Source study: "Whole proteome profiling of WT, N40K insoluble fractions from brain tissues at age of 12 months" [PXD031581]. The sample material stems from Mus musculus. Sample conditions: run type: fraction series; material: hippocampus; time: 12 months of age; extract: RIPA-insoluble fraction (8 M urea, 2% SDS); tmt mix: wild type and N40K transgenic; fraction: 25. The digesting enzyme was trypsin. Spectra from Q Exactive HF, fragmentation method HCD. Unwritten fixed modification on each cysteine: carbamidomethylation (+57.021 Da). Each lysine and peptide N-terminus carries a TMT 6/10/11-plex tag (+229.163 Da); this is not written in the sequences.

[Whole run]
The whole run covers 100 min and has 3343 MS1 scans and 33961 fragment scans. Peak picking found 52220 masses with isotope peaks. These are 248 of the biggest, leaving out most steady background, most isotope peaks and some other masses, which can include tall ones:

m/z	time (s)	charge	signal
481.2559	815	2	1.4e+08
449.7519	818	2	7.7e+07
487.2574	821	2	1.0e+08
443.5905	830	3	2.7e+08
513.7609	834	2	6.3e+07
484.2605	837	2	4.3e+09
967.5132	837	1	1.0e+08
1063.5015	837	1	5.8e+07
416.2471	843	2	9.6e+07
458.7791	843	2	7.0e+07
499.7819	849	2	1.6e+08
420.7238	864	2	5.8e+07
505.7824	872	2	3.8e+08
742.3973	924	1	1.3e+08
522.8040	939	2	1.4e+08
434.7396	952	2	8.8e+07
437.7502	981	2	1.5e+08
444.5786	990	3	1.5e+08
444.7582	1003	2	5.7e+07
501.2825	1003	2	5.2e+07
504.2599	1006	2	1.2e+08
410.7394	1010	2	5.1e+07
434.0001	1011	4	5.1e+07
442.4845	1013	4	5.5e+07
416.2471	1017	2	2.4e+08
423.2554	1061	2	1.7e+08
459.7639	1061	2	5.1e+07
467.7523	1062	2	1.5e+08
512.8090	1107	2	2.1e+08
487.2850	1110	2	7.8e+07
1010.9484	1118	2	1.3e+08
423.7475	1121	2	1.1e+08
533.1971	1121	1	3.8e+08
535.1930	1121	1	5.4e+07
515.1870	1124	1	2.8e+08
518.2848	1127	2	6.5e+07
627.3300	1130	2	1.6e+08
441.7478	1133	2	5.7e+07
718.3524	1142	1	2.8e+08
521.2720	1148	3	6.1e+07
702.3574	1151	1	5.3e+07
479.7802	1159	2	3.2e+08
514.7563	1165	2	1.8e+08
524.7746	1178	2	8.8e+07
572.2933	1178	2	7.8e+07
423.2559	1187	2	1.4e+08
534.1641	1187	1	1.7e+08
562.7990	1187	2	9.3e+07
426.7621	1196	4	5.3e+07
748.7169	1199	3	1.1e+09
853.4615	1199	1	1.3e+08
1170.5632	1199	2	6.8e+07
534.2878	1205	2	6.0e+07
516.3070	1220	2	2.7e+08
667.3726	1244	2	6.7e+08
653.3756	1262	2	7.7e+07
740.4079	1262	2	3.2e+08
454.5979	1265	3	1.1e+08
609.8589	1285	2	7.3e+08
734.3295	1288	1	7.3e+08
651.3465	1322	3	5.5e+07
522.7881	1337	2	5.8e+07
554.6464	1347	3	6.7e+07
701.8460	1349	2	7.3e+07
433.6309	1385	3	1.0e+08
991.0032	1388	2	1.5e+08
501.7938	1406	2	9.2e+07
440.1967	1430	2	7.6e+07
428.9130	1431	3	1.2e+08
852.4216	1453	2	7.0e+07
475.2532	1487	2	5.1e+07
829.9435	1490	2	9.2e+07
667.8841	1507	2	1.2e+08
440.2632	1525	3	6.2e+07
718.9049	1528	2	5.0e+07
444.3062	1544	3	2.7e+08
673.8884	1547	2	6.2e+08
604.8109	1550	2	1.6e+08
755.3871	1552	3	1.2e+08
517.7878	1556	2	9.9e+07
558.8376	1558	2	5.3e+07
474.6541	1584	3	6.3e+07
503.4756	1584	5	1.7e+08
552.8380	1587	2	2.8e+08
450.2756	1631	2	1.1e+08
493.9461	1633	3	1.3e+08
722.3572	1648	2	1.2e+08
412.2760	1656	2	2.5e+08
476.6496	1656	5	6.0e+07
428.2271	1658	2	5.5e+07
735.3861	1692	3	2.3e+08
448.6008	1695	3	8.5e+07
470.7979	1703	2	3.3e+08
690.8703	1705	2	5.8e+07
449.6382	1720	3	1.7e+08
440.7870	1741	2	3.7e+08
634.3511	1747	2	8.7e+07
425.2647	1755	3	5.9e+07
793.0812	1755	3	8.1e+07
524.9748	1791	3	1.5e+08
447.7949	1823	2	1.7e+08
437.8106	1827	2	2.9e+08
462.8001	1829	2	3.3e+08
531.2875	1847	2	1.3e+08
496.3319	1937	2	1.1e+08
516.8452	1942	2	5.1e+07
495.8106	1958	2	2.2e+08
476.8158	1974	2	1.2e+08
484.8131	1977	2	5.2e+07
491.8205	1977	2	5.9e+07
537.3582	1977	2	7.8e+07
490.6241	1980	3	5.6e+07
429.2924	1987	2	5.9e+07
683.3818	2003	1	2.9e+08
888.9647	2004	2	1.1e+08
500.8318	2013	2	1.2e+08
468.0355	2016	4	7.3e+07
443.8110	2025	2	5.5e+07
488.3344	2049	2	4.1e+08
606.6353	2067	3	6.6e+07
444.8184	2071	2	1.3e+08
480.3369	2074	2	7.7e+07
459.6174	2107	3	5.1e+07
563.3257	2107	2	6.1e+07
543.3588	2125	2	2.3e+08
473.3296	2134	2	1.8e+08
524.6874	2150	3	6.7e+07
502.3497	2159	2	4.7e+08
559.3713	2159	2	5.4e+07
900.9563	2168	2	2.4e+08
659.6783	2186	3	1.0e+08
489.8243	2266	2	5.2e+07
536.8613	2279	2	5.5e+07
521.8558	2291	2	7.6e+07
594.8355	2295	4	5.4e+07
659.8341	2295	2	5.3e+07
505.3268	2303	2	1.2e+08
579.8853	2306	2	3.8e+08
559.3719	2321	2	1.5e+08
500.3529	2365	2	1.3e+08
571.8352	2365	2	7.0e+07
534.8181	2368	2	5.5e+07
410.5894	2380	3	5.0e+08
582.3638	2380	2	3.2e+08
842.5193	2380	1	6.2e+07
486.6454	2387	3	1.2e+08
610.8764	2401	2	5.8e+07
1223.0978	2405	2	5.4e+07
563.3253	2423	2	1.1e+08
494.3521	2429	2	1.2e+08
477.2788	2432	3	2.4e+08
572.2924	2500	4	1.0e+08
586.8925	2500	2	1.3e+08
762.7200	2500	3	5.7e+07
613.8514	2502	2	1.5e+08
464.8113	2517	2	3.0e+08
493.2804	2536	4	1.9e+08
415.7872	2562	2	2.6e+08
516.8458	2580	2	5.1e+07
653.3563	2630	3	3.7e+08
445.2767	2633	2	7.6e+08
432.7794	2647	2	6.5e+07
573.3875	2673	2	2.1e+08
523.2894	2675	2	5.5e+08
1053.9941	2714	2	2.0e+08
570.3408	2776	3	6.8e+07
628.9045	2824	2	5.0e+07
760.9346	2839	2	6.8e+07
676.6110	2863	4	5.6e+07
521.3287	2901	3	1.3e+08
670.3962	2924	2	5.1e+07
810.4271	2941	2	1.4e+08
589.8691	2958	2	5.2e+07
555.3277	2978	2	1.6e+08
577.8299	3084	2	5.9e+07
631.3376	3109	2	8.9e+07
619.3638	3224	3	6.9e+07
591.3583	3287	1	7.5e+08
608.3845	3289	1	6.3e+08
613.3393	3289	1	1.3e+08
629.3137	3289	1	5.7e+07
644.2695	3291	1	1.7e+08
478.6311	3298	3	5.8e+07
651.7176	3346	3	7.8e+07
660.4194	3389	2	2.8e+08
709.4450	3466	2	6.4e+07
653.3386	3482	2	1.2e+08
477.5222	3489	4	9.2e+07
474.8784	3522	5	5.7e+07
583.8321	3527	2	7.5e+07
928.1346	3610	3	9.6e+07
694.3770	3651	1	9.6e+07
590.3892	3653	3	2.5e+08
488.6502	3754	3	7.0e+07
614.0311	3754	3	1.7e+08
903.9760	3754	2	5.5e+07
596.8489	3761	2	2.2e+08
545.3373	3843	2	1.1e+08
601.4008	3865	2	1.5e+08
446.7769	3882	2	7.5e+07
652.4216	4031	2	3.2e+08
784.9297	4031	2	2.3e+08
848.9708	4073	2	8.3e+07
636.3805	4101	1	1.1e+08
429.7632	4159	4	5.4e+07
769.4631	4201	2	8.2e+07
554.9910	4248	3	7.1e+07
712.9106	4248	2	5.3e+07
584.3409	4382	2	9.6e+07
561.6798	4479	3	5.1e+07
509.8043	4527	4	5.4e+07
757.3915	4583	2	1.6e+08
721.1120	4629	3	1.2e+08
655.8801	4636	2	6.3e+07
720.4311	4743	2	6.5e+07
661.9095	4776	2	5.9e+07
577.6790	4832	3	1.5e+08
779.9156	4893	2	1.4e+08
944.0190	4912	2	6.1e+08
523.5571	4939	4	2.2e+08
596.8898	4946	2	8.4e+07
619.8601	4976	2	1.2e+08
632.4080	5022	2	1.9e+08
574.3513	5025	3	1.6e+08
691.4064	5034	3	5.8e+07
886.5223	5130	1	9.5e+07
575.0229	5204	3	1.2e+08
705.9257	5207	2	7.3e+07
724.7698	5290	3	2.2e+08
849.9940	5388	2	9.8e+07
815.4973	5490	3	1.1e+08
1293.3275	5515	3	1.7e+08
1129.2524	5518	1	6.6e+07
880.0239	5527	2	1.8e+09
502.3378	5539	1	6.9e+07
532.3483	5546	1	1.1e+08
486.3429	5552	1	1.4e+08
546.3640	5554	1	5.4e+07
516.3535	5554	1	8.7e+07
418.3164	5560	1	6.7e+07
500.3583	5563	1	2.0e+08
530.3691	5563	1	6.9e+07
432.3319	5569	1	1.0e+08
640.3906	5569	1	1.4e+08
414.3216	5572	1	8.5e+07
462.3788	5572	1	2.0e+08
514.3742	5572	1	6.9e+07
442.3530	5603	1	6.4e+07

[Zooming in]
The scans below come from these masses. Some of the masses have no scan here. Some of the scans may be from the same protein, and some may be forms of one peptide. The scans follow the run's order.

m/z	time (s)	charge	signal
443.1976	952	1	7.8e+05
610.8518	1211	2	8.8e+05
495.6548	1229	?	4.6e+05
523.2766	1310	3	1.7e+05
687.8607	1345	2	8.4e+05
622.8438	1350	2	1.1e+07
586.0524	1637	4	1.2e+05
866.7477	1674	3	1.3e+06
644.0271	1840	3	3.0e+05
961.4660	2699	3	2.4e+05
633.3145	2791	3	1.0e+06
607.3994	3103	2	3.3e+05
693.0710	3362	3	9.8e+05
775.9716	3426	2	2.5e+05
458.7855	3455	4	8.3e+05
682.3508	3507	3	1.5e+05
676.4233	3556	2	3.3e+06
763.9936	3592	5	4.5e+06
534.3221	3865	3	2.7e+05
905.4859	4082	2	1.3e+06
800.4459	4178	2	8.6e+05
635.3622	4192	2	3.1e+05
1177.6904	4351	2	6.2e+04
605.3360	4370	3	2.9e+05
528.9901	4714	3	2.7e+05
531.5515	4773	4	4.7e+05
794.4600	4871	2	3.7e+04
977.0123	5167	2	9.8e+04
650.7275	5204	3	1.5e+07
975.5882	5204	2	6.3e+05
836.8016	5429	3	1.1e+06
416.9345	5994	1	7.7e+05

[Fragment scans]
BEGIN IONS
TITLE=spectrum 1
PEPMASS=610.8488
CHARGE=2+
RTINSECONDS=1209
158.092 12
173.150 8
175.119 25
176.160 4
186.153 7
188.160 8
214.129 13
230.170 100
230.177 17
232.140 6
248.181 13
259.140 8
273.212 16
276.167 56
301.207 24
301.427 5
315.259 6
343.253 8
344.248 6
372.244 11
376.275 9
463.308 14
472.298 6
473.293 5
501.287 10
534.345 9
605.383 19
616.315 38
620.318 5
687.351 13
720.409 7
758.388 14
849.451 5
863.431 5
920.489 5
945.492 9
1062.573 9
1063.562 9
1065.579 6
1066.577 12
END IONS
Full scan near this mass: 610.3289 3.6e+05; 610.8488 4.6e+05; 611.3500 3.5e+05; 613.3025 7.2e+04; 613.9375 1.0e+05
What it could be:
  AAEDAASK, probability 99%
Protein: Laminin subunit alpha-3 (Lama3, Q61789)
Fragment matches:
230.170: tag ion
616.315: b4
301.207: b1
605.383: y4
273.212: a1
463.308: y2
758.388: b6
687.351: b5
372.244: b2
501.287: b3
376.275: y1
534.345: y3
720.409: y5
344.248: a2
849.451: y6
473.293: a3
920.489: y7

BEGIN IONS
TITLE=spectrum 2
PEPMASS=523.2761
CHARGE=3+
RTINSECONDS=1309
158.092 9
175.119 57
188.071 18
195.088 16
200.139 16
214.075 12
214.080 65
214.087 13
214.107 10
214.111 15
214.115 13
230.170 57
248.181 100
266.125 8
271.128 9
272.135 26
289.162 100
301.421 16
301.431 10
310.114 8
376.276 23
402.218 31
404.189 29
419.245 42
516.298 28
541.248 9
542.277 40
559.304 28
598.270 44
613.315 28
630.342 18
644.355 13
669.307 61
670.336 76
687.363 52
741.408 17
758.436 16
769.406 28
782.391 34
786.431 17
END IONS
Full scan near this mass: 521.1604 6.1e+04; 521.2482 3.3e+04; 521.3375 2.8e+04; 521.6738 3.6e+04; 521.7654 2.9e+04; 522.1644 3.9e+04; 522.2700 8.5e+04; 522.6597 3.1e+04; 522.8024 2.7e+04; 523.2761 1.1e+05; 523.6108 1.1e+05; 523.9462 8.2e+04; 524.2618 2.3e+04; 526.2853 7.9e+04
What it could be:
  GDR[Deamidated]AGVLAGHDNR, probability 90%
Protein: Guanine nucleotide-binding protein G(I)/G(S)/G(T) subunit beta-2 (Gnb2, P62880)
Fragment matches:
289.162: y2
670.336: b5-NH3
669.307: y6
175.119: y1
230.170: tag ion
687.363: b5
598.270: y5
542.277: b3-NH3
782.391: y7
402.218: b2
404.189: y3
559.304: b3
613.315: b4-NH3
769.406: b6-NH3
272.135: y2-NH3
630.342: b4
786.431: b6
195.088: GH internal
758.436: a6
158.092: y1-NH3
541.248: y4
271.128: y4++
266.125: AGH internal
310.114: GHD internal

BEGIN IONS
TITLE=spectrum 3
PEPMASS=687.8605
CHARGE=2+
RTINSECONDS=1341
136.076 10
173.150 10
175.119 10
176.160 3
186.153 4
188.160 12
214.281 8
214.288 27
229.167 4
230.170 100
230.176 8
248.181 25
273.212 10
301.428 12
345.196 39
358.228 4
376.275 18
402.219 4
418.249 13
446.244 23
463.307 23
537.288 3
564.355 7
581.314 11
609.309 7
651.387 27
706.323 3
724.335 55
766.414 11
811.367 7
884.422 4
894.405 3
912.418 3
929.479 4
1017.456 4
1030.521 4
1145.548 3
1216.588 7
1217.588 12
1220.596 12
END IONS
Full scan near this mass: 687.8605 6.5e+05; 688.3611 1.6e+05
What it could be:
  DTYDSTSK, probability 99%
Protein: Phosphatidylinositol polyphosphate 5-phosphatase type IV (Inpp5e, Q9JII1)
Fragment matches:
230.170: tag ion
724.335: b4
345.196: b1
651.387: y4
463.307: y2
446.244: b2
376.275: y1
418.249: a2
581.314: a3
766.414: y5
136.076: imm. Y
811.367: b5
564.355: y3
609.309: b3
1030.521: y7
929.479: y6
884.422: a6
912.418: b6
894.405: b6-H2O
706.323: b4-H2O

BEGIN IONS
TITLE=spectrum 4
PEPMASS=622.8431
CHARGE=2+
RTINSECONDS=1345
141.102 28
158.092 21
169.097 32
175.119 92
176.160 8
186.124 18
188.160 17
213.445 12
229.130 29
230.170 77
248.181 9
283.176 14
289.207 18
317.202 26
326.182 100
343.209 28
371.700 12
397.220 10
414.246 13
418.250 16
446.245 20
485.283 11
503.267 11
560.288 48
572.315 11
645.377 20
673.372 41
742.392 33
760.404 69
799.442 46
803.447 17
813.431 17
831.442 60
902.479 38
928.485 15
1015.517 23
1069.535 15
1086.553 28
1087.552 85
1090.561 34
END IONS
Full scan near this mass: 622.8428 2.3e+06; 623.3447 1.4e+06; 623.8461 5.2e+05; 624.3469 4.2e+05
What it could be:
  SEGGLSAAPAR, probability 99%
Protein: AP-3 complex subunit sigma-2 (Ap3s2, Q8BSZ2)
Fragment matches:
326.182: y3-NH3
175.119: y1
230.170: tag ion
760.404: b6
831.442: b7
560.288: b4
799.442: y9
673.372: b5
902.479: b8
742.392: b6-H2O
169.097: AP internal
229.130: y2-NH3
343.209: y3
141.102: AP-CO internal
317.202: b1
158.092: y1-NH3
645.377: a5
446.245: b2
289.207: a1
803.447: a7
813.431: b7-H2O
418.250: a2
928.485: y10
414.246: y4
485.283: y5
572.315: y6
503.267: b3
397.220: y4-NH3

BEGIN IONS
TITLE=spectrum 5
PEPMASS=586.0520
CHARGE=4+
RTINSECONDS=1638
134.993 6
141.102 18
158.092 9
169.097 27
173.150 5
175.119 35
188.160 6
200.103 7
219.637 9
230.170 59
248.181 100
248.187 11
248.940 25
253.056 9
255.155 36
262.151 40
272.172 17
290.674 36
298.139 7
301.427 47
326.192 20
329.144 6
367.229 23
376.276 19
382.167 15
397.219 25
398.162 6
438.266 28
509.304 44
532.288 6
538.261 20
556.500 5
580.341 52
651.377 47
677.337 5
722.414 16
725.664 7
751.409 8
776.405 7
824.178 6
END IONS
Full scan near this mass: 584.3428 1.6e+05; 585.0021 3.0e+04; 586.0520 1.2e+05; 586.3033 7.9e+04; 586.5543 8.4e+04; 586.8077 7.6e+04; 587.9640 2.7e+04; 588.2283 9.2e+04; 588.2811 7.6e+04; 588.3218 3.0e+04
What it could be:
  HAAAAAQPAEQASDVRFESR, probability 99%
Protein: RIKEN cDNA 4933427D14 gene (4933427D14Rik, A0A0R4J1C3)
Fragment matches:
230.170: tag ion
580.341: b4
651.377: b5
509.304: b3
262.151: y2
255.155: b3++
290.674: b4++
175.119: y1
438.266: b2
169.097: PA internal
397.219: y6++
367.229: b1
538.261: y4
326.192: b5++
141.102: PA-CO internal
722.414: b6
219.637: b2++
158.092: y1-NH3
776.405: y6-NH3
200.103: AQ internal
298.139: PAE internal
329.144: AEQ internal
532.288: VRFE internal
677.337: y5-NH3

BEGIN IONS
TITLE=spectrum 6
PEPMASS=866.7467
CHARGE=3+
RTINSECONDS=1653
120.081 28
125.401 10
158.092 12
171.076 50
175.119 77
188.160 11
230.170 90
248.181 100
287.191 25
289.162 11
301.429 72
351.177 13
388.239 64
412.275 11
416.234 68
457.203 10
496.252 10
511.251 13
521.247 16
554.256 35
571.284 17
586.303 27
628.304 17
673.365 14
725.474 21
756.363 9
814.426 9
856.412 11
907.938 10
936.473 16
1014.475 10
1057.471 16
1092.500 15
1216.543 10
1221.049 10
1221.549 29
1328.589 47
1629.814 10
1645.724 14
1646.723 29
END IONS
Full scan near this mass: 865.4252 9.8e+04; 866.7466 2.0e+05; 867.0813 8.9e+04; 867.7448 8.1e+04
What it could be:
  GEP[Oxidation]GPGGRP[Oxidation]GFP[Oxidation]GTP[Oxidation]GMQGPP[Oxidation]GER, probability 35%
Protein: Collagen alpha-1(XII) chain (Col12a1, Q60847), if the peptide is right
Fragment matches:
230.170: tag ion
175.119: y1
416.234: b2
388.239: a2
171.076: P[Oxidation]G internal
1328.589: y13
554.256: y5-NH3
120.081: imm. F
586.303: b4
287.191: b1
571.284: y5
628.304: y6
1057.471: y10
936.473: b8-NH3
1645.724: y16
158.092: y1-NH3
856.412: b16++
457.203: y4-NH3
1014.475: b19++
756.363: y7

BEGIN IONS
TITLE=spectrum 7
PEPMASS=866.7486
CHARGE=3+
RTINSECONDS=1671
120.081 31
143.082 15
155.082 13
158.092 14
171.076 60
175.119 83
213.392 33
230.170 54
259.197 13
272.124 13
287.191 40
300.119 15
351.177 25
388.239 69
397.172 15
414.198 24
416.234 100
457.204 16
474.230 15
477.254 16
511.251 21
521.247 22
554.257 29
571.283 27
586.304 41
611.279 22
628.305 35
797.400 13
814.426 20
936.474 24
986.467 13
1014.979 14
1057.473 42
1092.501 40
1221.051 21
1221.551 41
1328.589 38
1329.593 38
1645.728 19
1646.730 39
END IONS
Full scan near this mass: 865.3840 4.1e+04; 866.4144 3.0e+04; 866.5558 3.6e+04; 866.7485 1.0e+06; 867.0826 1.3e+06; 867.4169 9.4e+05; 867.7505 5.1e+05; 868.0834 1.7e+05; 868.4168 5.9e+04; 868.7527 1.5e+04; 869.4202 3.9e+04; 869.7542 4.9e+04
What it could be:
  GEP[Oxidation]GPGGRP[Oxidation]GFP[Oxidation]GTP[Oxidation]GMQGPP[Oxidation]GER, probability 30%
  GEP[Oxidation]GPGGRP[Oxidation]GFP[Oxidation]GTPGM[Oxidation]QGPP[Oxidation]GER, probability 5%
Protein: Collagen alpha-1(XII) chain (Col12a1, Q60847), if the peptide is right
Fragment matches (best match):
416.234: b2
175.119: y1
388.239: a2
171.076: P[Oxidation]G internal
230.170: tag ion
1057.473: y10
586.304: b4
287.191: b1
1329.593: y13 iso1
1328.589: y13
628.305: y6
120.081: imm. F
554.257: y5-NH3
571.283: y5
936.474: b8-NH3
611.279: y6-NH3
1645.728: y16
457.204: y4-NH3
477.254: b8++
300.119: EP[Oxidation]G internal
474.230: y4
143.082: P[Oxidation]G-CO internal
397.172: EP[Oxidation]GP internal
158.092: y1-NH3
155.082: GP internal
272.124: P[Oxidation]GT internal
797.400: b7
259.197: a1

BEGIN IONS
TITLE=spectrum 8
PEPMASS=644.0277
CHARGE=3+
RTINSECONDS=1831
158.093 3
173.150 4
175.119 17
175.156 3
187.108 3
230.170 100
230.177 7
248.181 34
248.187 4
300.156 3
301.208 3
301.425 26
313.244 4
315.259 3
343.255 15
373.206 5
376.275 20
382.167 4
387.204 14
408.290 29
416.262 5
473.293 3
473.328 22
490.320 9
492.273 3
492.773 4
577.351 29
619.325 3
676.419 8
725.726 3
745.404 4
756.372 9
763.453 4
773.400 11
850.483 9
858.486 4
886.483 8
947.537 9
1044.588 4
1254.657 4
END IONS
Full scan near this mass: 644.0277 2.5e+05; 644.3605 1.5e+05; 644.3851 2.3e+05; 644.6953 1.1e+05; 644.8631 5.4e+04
What it could be:
  EREELPPSSVSNK, probability 99%
Protein: RAB11-binding protein RELCH (Relch, Q148V7)
Fragment matches:
230.170: tag ion
577.351: y3
376.275: y1
387.204: b4++
773.400: b4
490.320: y2
850.483: y6
756.372: b4-NH3
947.537: y7
676.419: y4
886.483: b5
1044.588: y8
745.404: a4
858.486: a5
1254.657: b9
763.453: y5
492.273: b6++
473.293: y2-NH3

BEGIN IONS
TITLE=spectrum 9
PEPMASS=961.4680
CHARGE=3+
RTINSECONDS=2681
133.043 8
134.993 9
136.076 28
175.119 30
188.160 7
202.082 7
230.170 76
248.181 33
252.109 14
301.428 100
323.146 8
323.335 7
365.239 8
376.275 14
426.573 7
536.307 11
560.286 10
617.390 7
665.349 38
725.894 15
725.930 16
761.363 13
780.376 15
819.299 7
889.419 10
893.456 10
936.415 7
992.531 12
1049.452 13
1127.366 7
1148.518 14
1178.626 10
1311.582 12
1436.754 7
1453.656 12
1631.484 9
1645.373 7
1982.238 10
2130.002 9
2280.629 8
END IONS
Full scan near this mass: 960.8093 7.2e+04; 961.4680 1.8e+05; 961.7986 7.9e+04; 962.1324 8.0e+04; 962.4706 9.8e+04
What it could be:
  ESNSNQCVYAAHNSVVIDECK, probability 99%
Protein: Excitatory amino acid transporter 2 (Slc1a2, P43006)
Fragment matches:
230.170: tag ion
665.349: y3
136.076: imm. Y
780.376: y4
1148.518: b8
376.275: y1
1049.452: b7
761.363: b5
992.531: y6
1311.582: b9
1453.656: b11
536.307: y2
1178.626: y8
893.456: y5
889.419: b6
560.286: b3
323.146: AHN internal
133.043: imm. C(cam)

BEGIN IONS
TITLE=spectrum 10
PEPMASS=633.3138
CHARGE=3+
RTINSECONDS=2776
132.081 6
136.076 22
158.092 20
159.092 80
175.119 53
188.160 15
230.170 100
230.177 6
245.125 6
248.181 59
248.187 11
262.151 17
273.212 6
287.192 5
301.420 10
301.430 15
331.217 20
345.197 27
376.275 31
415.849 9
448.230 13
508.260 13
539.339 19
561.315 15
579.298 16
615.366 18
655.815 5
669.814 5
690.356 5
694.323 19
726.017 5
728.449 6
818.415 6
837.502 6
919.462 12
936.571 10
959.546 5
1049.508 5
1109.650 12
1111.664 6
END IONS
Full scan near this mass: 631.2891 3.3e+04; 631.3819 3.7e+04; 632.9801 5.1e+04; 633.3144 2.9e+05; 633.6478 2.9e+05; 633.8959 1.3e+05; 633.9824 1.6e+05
What it could be:
  DYADRETQELWSR, probability 99%
Protein: Fructosamine-3-kinase (Fn3k, Q9ER35)
Fragment matches:
230.170: tag ion
159.092: imm. W
175.119: y1
345.197: b1
136.076: imm. Y
158.092: y1-NH3
694.323: b4
262.151: y2
579.298: b3
561.315: y4
448.230: y3
508.260: b2
919.462: y7
818.415: y6
245.125: y2-NH3
690.356: y5

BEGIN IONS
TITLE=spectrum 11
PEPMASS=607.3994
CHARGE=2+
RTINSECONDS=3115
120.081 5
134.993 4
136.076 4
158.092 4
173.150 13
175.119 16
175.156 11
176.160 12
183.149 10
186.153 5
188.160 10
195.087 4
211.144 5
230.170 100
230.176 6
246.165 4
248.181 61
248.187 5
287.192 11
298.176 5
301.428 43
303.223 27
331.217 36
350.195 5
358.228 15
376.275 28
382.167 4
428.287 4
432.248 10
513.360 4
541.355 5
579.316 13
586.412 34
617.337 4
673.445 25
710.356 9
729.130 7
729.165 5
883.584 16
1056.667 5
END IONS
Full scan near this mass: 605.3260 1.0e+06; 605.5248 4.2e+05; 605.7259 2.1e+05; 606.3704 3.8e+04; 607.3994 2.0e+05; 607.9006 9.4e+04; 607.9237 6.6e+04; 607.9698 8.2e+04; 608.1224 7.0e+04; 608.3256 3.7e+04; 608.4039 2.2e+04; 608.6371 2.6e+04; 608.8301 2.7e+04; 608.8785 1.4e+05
What it could be:
  TPISPLK, probability 90%
Protein: Ribosomal protein S6 kinase beta-2 (Rps6kb2, Q9Z1M4)
Fragment matches:
230.170: tag ion
331.217: b1
586.412: y3
376.275: y1
303.223: a1
673.445: y4
883.584: y6
298.176: PIS internal
541.355: b3
513.360: a3

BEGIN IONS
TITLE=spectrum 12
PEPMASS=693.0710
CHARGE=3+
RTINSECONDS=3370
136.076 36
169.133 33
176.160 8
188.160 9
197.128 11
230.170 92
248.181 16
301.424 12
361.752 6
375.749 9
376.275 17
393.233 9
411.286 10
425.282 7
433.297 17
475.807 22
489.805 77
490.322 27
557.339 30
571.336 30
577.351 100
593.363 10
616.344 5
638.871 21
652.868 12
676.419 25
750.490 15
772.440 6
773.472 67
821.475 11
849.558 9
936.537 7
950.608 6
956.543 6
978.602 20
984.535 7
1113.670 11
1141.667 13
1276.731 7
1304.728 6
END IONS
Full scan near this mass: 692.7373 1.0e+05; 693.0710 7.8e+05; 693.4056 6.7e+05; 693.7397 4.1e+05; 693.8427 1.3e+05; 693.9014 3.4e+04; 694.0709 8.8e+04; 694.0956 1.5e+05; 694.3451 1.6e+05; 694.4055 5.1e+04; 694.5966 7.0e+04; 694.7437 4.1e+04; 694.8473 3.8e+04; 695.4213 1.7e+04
What it could be:
  YKVEYYPVSGGK, probability 99%
Protein: Collagen alpha-1(XII) chain (Col12a1, Q60847)
Fragment matches:
577.351: y4
230.170: tag ion
489.805: b4++
773.472: y6
136.076: imm. Y
169.133: PV-CO internal
571.336: b5++
490.322: y3
676.419: y5
978.602: b4
433.297: y2
376.275: y1
750.490: b2
1141.667: b5
652.868: b6++
197.128: PV internal
1113.670: a5
375.749: b2++
849.558: b3
393.233: b1
425.282: b3++
936.537: y7
1276.731: a6
950.608: a4
1304.728: b6

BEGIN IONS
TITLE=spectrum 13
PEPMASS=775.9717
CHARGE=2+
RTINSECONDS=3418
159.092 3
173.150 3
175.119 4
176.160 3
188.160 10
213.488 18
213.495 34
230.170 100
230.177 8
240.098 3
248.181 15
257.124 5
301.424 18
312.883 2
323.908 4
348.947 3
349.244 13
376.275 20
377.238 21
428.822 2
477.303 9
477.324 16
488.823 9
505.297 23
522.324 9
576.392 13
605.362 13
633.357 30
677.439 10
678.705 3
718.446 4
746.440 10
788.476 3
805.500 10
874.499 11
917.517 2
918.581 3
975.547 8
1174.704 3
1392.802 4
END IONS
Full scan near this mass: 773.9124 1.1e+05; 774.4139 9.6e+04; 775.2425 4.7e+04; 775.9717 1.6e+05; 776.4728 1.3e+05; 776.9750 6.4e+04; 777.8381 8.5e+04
What it could be:
  FQQIQTVTK, probability 99%
Protein: Excitatory amino acid transporter 2 (Slc1a2, P43006)
Fragment matches:
230.170: tag ion
633.357: b3
505.297: b2
377.238: b1
376.275: y1
477.324: y2
576.392: y3
605.362: a3
349.244: a1
874.499: b5
805.500: y5
746.440: b4
677.439: y4
477.303: a2
975.547: b6
257.124: QQ internal
718.446: a4
918.581: y6
1174.704: y8
788.476: y5-NH3

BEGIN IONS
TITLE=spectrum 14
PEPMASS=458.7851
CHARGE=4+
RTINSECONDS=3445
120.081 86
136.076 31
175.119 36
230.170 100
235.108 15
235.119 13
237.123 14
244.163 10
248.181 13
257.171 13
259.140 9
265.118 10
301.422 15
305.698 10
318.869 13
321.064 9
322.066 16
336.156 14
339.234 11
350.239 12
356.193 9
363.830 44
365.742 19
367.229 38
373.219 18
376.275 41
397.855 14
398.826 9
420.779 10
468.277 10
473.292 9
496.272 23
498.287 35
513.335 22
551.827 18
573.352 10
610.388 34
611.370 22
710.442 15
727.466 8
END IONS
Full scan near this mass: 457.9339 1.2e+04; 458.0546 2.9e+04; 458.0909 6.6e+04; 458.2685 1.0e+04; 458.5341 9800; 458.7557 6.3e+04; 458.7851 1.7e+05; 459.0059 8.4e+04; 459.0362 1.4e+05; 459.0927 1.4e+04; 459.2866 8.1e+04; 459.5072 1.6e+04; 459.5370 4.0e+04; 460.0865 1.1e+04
What it could be:
  RELVLFDKPTR, probability 99%
Protein: Divergent protein kinase domain 1B (Dipk1b, Q99ML4)
Fragment matches:
230.170: tag ion
120.081: imm. F
175.119: y1
498.287: b2-NH3
610.388: b3-H2O
611.370: b3-NH3
365.742: y4++
373.219: y3
551.827: b7++
710.442: b4-NH3
305.698: b3-H2O++
420.779: b5++
244.163: y4+++
356.193: y3-NH3
259.140: y2-NH3
727.466: b4

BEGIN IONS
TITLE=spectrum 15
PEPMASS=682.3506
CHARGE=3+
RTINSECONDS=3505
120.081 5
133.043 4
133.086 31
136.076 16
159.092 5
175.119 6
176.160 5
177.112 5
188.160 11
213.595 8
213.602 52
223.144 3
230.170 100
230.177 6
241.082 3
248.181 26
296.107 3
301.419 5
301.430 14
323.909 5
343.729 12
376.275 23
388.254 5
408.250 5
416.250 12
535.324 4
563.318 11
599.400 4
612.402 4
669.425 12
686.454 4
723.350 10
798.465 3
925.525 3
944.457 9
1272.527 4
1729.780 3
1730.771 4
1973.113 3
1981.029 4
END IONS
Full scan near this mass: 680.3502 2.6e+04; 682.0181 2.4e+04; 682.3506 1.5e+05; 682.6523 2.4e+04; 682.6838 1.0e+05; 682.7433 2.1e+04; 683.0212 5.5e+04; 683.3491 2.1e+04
What it could be:
  WFCYSQEEGPRK, probability 95%
Protein: Zinc finger with KRAB and SCAN domains 16 (Zkscan16, A2ALW2)
Fragment matches:
230.170: tag ion
376.275: y1
136.076: imm. Y
669.425: y4-NH3
416.250: b1
343.729: y4++
563.318: b2
723.350: b3
388.254: a1
120.081: imm. F
159.092: imm. W
408.250: y5++
133.043: imm. C(cam)
535.324: a2
686.454: y4
612.402: y3-NH3
798.465: y5-NH3

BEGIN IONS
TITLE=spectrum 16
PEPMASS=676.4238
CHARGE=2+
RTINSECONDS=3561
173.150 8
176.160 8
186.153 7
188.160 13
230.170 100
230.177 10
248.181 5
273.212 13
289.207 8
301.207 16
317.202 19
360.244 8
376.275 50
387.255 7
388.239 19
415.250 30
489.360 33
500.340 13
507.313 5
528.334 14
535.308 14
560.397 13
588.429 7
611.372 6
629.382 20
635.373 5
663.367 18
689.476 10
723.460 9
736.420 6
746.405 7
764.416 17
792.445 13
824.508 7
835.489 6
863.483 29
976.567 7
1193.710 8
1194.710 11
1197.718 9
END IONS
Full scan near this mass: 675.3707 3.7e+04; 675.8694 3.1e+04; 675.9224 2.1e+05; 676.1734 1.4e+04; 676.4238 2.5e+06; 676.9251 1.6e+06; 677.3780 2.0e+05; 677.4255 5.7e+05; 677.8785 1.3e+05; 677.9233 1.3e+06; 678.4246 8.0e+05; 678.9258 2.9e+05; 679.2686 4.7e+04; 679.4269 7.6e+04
What it could be:
  SAFQTVIK, probability 98%
Protein: Laminin subunit alpha-3 (Lama3, Q61789)
Fragment matches:
230.170: tag ion
376.275: y1
489.360: y2
863.483: b6
317.202: b1
388.239: b2
663.367: b4
764.416: b5
535.308: b3
689.476: y4
360.244: a2
289.207: a1
588.429: y3
746.405: b5-H2O
976.567: b7
835.489: a6
736.420: a5
507.313: a3
635.373: a4
Likely co-fragmented peptide: ANLTYAIK (2+), giving b2 415.250, b3 528.334, y3 560.397, b4 629.382, y4 723.460, b5 792.445, y5 824.508

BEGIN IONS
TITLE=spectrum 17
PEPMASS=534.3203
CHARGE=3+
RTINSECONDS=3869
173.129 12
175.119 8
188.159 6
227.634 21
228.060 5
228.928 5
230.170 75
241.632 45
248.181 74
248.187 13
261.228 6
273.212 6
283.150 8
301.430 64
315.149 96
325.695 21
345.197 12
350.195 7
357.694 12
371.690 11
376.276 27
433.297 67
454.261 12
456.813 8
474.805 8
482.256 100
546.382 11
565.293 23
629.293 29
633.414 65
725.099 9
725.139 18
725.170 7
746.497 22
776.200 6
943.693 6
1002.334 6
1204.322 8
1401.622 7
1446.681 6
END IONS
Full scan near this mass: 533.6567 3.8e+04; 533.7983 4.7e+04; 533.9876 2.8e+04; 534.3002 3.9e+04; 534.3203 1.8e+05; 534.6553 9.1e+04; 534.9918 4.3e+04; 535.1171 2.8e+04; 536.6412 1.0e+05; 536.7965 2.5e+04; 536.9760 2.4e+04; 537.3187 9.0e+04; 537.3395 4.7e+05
What it could be:
  DHM[Oxidation]ILISIGK, probability 99%
Protein: Laminin subunit alpha-3 (Lama3, Q61789)
Fragment matches:
482.256: b2
315.149: b3++
230.170: tag ion
433.297: y2
633.414: y4
241.632: b2++
629.293: b3
376.276: y1
565.293: b3-CH4SO
746.497: y5
454.261: a2
345.197: b1
546.382: y3
371.690: b4++

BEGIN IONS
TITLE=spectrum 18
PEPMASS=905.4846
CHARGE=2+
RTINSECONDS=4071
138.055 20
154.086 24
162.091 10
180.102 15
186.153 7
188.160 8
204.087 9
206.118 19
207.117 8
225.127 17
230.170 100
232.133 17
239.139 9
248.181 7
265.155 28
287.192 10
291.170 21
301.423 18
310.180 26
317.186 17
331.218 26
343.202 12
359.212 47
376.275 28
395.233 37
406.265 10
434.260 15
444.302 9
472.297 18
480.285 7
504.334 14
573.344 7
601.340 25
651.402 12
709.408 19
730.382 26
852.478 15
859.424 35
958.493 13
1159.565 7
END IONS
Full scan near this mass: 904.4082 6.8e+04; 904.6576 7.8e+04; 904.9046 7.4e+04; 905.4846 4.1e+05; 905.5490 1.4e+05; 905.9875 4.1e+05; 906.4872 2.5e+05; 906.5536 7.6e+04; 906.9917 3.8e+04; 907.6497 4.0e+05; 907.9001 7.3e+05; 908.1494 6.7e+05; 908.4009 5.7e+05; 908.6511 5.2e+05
What it could be:
  ELEEEVSNFQK, probability 99%
Protein: Septin-11 (Septin11, Q8C1B7)
Fragment matches:
230.170: tag ion
359.212: b1
859.424: b5
376.275: y1
730.382: b4
331.218: a1
601.340: b3
472.297: b2
852.478: y5
504.334: y2
958.493: b6
651.402: y3
444.302: a2
1159.565: b8
573.344: a3

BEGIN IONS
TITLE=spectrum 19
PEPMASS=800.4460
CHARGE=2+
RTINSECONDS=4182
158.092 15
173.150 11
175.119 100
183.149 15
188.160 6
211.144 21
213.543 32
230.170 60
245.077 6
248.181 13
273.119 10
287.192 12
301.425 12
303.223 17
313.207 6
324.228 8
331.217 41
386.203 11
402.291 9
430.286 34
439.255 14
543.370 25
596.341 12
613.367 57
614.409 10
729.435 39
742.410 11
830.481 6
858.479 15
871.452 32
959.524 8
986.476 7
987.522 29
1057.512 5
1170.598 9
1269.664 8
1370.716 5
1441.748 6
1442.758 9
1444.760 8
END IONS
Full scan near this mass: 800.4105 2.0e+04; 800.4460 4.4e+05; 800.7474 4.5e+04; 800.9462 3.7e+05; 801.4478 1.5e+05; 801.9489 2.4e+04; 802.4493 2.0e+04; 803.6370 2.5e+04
What it could be:
  TVLADEEPLLDR, probability 99%
Protein: Diacylglycerol kinase theta (Dgkq, Q6P5E8)
Fragment matches:
175.119: y1
230.170: tag ion
613.367: y5
331.217: b1
729.435: b5
430.286: b2
871.452: y7
987.522: b7
543.370: b3
211.144: PL internal
303.223: a1
158.092: y1-NH3
858.479: b6
183.149: PL-CO internal
439.255: PLLD internal
596.341: y5-NH3
742.410: y6
386.203: y3-NH3
614.409: b4
273.119: y2-NH3
402.291: a2
1170.598: y10
1269.664: y11
959.524: a7
324.228: PLL internal
986.476: y8
830.481: a6
245.077: DE internal
1057.512: y9

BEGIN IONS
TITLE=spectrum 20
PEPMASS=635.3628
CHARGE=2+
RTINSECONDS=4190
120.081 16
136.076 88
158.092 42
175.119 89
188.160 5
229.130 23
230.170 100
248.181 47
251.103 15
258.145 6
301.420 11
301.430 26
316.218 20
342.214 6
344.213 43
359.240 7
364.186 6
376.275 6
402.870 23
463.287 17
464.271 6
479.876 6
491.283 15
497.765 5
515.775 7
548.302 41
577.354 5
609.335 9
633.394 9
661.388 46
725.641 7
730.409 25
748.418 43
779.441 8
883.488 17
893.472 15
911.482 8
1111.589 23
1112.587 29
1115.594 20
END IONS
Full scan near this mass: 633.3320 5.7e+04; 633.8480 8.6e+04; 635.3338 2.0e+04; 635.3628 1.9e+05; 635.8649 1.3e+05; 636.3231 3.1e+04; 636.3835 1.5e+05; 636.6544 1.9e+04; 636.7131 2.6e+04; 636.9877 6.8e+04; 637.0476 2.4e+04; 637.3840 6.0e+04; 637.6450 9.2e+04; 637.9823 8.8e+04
What it could be:
  NFGISYLAR, probability 99%
Protein: TBC1 domain family member 25 (Tbc1d25, A1A5B6)
Fragment matches:
230.170: tag ion
175.119: y1
136.076: imm. Y
661.388: b4
748.418: b5
344.213: b1
158.092: y1-NH3
548.302: b3
730.409: b5-H2O
229.130: y2-NH3
316.218: a1
883.488: a6
463.287: a2
120.081: imm. F
251.103: SY internal
893.472: b6-H2O
491.283: b2
609.335: y5
633.394: a4
911.482: b6
779.441: y7
359.240: y3
364.186: ISY internal
258.145: GIS internal
342.214: y3-NH3

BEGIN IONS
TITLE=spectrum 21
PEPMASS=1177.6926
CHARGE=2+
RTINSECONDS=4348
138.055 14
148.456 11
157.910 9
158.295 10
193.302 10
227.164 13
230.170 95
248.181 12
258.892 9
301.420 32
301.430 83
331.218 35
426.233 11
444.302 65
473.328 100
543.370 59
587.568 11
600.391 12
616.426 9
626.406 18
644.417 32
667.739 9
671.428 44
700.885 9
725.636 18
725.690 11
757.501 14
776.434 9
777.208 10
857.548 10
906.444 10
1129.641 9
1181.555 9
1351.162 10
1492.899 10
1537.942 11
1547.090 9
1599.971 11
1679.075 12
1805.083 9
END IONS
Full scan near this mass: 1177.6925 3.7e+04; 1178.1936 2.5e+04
What it could be:
  TLVTLGSQTPVQTQPTPK, probability 90%
Protein: Zinc finger protein 346 (Znf346, Q9R0B7)
Fragment matches:
473.328: y2
230.170: tag ion
444.302: b2
543.370: b3
671.428: y4
331.218: b1
644.417: b4
626.406: b4-H2O
757.501: b5
426.233: QTPV internal
616.426: a4

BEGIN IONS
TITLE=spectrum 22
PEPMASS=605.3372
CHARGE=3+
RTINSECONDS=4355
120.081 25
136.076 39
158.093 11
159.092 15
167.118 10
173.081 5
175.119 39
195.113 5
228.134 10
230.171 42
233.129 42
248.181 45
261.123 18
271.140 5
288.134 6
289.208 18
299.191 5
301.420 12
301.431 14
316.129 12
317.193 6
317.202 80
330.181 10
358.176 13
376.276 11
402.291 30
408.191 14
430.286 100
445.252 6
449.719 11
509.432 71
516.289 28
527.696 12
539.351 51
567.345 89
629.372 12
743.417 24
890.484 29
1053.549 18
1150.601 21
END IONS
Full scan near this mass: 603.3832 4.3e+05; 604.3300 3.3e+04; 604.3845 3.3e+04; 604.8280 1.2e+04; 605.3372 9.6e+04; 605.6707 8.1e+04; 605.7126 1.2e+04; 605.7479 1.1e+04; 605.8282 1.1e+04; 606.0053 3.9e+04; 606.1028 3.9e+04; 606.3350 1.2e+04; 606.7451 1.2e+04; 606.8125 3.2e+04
What it could be:
  SLHPPYFNLAQAAR, probability 99%
Protein: Laminin subunit alpha-3 (Lama3, Q61789)
Fragment matches:
430.286: b2
567.345: b3
317.202: b1
539.351: a3
233.129: PY-CO internal
230.171: tag ion
175.119: y1
136.076: imm. Y
402.291: a2
890.484: y8
516.289: y5
120.081: imm. F
743.417: y7
1150.601: y10
289.208: a1
261.123: PY internal
1053.549: y9
408.191: PYF internal
358.176: PPY internal
629.372: y6
158.093: y1-NH3
228.134: NL internal
167.118: PP-CO internal
317.193: y3
445.252: y4
195.113: PP internal
271.140: AQA internal

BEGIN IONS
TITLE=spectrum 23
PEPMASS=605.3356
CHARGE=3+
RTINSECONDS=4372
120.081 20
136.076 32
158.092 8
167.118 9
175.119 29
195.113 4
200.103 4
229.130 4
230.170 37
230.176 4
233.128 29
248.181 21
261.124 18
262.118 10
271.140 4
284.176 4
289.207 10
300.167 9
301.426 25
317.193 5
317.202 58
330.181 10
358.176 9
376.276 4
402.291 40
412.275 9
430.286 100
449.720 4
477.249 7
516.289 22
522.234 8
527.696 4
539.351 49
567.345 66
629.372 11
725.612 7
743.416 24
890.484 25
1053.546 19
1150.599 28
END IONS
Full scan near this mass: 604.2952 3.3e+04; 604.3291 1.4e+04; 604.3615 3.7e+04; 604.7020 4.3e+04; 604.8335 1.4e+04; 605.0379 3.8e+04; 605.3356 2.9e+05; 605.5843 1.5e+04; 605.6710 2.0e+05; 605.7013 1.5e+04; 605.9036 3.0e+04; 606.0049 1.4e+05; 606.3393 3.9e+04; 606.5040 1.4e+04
Same precursor as scan 22 and at about the same time. Recurring here: scan 22's y1, y3, y5, y6, y7, y8, y9 and y10.
What it could be:
  SLHPPYFNLAQAAR, probability 99%
Protein: Laminin subunit alpha-3 (Lama3, Q61789)
Fragment matches:
430.286: b2
567.345: b3
317.202: b1
539.351: a3
402.291: a2
230.170: tag ion
136.076: imm. Y
233.128: PY-CO internal
175.119: y1
1150.599: y10
890.484: y8
743.416: y7
516.289: y5
120.081: imm. F
1053.546: y9
261.124: PY internal
629.372: y6
289.207: a1
262.118: FN internal
412.275: b2-H2O
358.176: PPY internal
167.118: PP-CO internal
300.167: y3-NH3
158.092: y1-NH3
522.234: PYFN internal
317.193: y3
229.130: y2-NH3
284.176: b3++
200.103: AQ internal
195.113: PP internal
271.140: AQA internal

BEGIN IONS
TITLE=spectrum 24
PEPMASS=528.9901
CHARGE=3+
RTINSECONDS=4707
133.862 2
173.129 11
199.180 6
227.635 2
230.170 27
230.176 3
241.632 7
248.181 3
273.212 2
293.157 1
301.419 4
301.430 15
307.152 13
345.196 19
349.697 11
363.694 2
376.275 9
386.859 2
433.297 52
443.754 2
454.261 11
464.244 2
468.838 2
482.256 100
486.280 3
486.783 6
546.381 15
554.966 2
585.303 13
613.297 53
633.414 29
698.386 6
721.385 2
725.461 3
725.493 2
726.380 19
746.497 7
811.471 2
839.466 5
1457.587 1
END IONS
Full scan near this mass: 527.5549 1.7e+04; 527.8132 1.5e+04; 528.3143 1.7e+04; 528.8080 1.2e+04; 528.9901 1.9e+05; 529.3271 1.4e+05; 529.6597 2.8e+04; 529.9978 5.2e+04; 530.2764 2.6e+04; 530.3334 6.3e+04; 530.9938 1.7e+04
Against scan 17, this peptide measures about 15.99 Da lighter. Shared peaks include scan 17's b1, b2, b2++, y1, y2, y3, y4 and y5. Shifted by that mass, divided by the ion's charge: scan 17's b3 to 613.297, b3++ to 307.152, b4++ to 363.694.
What it could be:
  DHMILISIGK, probability 99%
Protein: Laminin subunit alpha-3 (Lama3, Q61789)
Fragment matches:
482.256: b2
613.297: b3
433.297: y2
633.414: y4
230.170: tag ion
726.380: b4
345.196: b1
546.381: y3
585.303: a3
307.152: b3++
454.261: a2
376.275: y1
746.497: y5
241.632: b2++
698.386: a4
839.466: b5
363.694: b4++
811.471: a5
464.244: b2-H2O

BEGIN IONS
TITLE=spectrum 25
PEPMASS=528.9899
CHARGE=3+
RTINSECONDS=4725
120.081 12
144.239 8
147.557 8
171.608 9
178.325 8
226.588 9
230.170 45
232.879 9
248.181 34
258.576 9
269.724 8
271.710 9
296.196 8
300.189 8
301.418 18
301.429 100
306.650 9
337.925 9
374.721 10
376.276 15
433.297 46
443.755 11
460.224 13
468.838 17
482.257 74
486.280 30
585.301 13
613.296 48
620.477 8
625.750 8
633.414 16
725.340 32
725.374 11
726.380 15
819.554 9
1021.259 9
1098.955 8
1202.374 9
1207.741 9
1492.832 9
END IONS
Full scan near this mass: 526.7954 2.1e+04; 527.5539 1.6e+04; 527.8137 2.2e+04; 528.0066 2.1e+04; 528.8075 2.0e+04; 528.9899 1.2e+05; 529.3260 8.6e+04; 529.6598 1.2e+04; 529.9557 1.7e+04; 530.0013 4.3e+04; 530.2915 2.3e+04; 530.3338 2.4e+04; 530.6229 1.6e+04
The same precursor as scan 24 and at about the same time. Recurring here: scan 24's b2, b3, b4, y1, y2 and y4.
What it could be:
  DHMILISIGK, probability 99%
Protein: Laminin subunit alpha-3 (Lama3, Q61789)
Fragment matches:
482.257: b2
613.296: b3
433.297: y2
230.170: tag ion
633.414: y4
726.380: b4
376.276: y1
585.301: a3

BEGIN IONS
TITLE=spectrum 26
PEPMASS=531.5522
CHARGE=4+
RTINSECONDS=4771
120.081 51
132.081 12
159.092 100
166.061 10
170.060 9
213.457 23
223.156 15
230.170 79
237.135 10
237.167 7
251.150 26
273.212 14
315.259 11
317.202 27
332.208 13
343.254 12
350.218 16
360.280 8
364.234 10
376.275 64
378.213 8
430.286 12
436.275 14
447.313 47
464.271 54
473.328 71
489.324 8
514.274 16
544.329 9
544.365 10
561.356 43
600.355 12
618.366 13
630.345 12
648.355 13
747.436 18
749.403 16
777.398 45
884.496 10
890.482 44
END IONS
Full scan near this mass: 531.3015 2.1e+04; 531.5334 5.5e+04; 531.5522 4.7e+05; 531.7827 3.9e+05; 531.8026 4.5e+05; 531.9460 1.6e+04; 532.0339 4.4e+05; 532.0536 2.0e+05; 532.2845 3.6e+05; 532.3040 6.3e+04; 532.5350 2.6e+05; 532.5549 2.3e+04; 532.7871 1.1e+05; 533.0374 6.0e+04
What it could be:
  SFPSELHLVHWNAK, probability 99%
Protein: Carbonic anhydrase 7 (Ca7, Q9ERQ8)
Fragment matches:
159.092: imm. W
230.170: tag ion
376.275: y1
464.271: b2
120.081: imm. F
447.313: y2
777.398: b5
890.482: b6
561.356: y3
317.202: b1
251.150: LH internal
747.436: y4
514.274: b7++
350.218: HLV internal
749.403: a5
223.156: LH-CO internal
436.275: a2
648.355: b4
430.286: y2-NH3
630.345: b4-H2O
364.234: LHL internal
237.135: VH internal
884.496: y5
544.329: y3-NH3

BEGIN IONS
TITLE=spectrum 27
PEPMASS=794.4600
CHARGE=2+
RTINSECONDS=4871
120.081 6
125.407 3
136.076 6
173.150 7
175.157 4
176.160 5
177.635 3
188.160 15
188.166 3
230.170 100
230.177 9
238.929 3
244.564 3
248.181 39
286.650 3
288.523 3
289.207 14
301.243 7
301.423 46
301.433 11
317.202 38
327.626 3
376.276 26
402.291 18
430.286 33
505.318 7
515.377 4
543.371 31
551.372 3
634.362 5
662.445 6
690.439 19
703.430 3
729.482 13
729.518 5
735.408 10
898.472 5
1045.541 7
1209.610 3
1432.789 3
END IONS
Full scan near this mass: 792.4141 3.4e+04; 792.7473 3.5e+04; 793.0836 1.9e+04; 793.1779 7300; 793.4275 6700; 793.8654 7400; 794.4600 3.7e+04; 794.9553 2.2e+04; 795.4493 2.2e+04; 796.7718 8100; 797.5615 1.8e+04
What it could be:
  SLLFYTEEK, probability 99%
Protein: MKIAA0297 protein (Tecpr2, Q6ZQE1)
Fragment matches:
230.170: tag ion
317.202: b1
430.286: b2
543.371: b3
376.276: y1
690.439: b4
402.291: a2
289.207: a1
735.408: y4
1045.541: y6
505.318: y2
662.445: a4
136.076: imm. Y
120.081: imm. F
634.362: y3
898.472: y5
515.377: a3

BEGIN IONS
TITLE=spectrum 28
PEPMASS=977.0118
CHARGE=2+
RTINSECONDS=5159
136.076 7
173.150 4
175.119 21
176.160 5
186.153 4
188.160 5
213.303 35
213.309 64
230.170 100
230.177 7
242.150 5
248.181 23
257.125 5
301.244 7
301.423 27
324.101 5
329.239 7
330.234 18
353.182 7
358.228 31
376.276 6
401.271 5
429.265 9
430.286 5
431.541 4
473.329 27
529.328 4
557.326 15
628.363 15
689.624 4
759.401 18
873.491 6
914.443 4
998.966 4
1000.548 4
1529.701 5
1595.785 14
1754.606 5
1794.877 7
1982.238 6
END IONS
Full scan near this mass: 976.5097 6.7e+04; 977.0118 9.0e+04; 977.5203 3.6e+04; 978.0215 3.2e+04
What it could be:
  QAQAMIQQLAAYCAR isolated at M+1, probability 98%
Protein: Probable ATP-dependent RNA helicase DDX56 (Ddx56, Q9D0R4)
Fragment matches:
230.170: tag ion
358.228: b1
175.119: y1
330.234: a1
759.401: b5
628.363: b4
557.326: b3
429.265: b2
136.076: imm. Y
401.271: a2
1000.548: b7
529.328: a3

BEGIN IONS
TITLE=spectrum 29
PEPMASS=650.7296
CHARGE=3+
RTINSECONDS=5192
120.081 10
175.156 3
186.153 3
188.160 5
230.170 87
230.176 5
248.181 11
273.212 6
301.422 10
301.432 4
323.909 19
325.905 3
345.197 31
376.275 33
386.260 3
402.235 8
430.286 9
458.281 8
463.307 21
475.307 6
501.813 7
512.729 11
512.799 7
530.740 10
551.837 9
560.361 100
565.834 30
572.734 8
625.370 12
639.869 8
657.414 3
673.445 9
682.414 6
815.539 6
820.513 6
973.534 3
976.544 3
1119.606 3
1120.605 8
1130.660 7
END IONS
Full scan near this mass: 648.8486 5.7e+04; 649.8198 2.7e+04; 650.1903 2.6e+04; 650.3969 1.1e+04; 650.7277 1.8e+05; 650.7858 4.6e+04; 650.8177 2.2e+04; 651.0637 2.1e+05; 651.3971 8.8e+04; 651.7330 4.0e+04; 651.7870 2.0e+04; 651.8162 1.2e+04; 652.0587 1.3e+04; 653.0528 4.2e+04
What it could be:
  DIKWEFIPSK, probability 99%
Protein: V-type proton ATPase catalytic subunit A (Atp6v1a, P50516)
Fragment matches:
560.361: y3
230.170: tag ion
376.275: y1
345.197: b1
565.834: b5++
463.307: y2
120.081: imm. F
673.445: y4
430.286: a2
458.281: b2
1130.660: b5
820.513: y5
815.539: b3

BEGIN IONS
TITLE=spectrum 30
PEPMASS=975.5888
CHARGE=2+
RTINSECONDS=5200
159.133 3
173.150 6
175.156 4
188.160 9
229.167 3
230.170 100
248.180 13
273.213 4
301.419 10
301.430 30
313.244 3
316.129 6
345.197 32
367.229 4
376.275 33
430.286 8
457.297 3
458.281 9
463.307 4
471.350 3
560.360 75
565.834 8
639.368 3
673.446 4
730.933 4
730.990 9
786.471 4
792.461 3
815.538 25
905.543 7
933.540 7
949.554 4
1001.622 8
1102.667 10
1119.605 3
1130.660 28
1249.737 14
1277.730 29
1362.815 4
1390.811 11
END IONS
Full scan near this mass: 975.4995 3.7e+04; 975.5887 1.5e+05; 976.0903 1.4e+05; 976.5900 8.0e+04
Same neutral mass as scan 29, at another charge and at about the same time. Shared peaks include that scan's b2, b3, b5, b5++, y1, y2, y3 and y4.
What it could be:
  DIKWEFIPSK, probability 99%
Protein: V-type proton ATPase catalytic subunit A (Atp6v1a, P50516)
Fragment matches:
230.170: tag ion
560.360: y3
376.275: y1
345.197: b1
1277.730: b6
1130.660: b5
815.538: b3
1249.737: a6
1390.811: b7
1102.667: a5
458.281: b2
565.834: b5++
1001.622: b4
430.286: a2
316.129: WE internal
463.307: y2
949.554: y6
786.471: IKWE internal
673.446: y4
1362.815: a7
471.350: IK internal
639.368: b6++

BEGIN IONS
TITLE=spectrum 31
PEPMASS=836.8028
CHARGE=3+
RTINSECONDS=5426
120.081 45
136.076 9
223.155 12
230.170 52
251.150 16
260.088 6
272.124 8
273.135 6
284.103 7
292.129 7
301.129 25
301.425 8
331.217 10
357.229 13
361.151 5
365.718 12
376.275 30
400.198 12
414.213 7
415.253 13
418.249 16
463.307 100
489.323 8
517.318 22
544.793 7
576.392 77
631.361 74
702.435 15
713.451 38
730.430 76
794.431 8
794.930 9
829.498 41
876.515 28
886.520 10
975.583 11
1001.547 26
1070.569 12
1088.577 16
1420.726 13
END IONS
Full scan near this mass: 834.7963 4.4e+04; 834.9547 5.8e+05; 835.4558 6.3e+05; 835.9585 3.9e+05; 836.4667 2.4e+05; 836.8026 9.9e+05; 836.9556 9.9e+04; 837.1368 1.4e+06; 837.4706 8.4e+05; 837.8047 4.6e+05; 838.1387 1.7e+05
What it could be:
  TSVNVVGDSFGAGIVYHLSK, probability 99%
Protein: Excitatory amino acid transporter 2 (Slc1a2, P43006)
Fragment matches:
463.307: y2
576.392: y3
730.430: b5
631.361: b4
230.170: tag ion
120.081: imm. F
829.498: b6
713.451: y4
376.275: y1
876.515: y5
1001.547: b8
301.129: YH internal
517.318: b3
418.249: b2
1088.577: b9
251.150: HL internal
702.435: a5
1420.726: b13
357.229: y4++
400.198: VYH internal
1070.569: b9-H2O
223.155: y2-H2O++
975.583: y6
886.520: b7
331.217: b1
136.076: imm. Y
489.323: a3
272.124: VGD internal
414.213: YHL internal
292.129: SFG internal
273.135: YH-CO internal
260.088: GDS internal

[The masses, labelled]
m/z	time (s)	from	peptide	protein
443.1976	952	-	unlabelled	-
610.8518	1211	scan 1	AAEDAASK	Lama3
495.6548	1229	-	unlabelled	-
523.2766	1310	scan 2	GDR[Deamidated]AGVLAGHDNR	Gnb2
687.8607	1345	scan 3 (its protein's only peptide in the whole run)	DTYDSTSK	Inpp5e (rests on one peptide)
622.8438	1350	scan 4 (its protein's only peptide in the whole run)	SEGGLSAAPAR	Ap3s2 (rests on one peptide)
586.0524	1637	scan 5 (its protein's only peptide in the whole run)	HAAAAAQPAEQASDVRFESR	RIKEN cDNA 4933427D14 gene (A0A0R4J1C3) (rests on one peptide)
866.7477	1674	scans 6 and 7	GEP[Oxidation]GPGGRP[Oxidation]GFP[Oxidation]GTP[Oxidation]GMQGPP[Oxidation]GER (only a guess)	Col12a1, if the peptide is right
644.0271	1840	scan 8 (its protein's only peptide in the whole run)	EREELPPSSVSNK	Relch (rests on one peptide)
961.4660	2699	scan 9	ESNSNQCVYAAHNSVVIDECK	Slc1a2
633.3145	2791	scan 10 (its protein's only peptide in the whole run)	DYADRETQELWSR	Fn3k (rests on one peptide)
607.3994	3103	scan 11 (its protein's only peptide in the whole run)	TPISPLK	Rps6kb2 (rests on one peptide)
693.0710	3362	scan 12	YKVEYYPVSGGK	Col12a1
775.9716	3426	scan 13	FQQIQTVTK	Slc1a2
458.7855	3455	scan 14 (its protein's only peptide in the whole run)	RELVLFDKPTR	Dipk1b (rests on one peptide)
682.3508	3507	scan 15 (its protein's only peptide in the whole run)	WFCYSQEEGPRK	Zkscan16 (rests on one peptide)
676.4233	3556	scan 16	SAFQTVIK	Lama3
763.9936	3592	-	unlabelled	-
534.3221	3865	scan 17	DHM[Oxidation]ILISIGK	Lama3
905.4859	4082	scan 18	ELEEEVSNFQK	Septin11
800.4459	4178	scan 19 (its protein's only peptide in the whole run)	TVLADEEPLLDR	Dgkq (rests on one peptide)
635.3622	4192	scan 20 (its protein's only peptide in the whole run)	NFGISYLAR	Tbc1d25 (rests on one peptide)
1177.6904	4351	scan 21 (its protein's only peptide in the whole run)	TLVTLGSQTPVQTQPTPK	Znf346 (rests on one peptide)
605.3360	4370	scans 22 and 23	SLHPPYFNLAQAAR	Lama3
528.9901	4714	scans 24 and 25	DHMILISIGK	Lama3
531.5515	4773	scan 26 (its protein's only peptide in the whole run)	SFPSELHLVHWNAK	Ca7 (rests on one peptide)
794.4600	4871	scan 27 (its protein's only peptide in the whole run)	SLLFYTEEK	Tecpr2 (rests on one peptide)
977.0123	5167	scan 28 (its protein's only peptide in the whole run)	QAQAMIQQLAAYCAR isolated at M+1	Ddx56 (rests on one peptide)
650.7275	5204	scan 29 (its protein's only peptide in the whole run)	DIKWEFIPSK	Atp6v1a (rests on one peptide)
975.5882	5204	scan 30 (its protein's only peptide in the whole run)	DIKWEFIPSK	Atp6v1a (rests on one peptide)
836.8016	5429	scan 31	TSVNVVGDSFGAGIVYHLSK	Slc1a2
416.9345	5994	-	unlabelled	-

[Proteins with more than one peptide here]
- Scans 1, 16, 17, 22, 23, 24 and 25: 4 peptides of Laminin subunit alpha-3 (Lama3, Q61789). These scans cover residues 43-56, 2185-2192, 2199-2206 and 2675-2684 of its 3330 residues.
- Scans 9, 13 and 31: 3 peptides of Excitatory amino acid transporter 2 (Slc1a2, P43006). These scans cover residues 185-193, 478-497 and 529-549 of its 572 residues.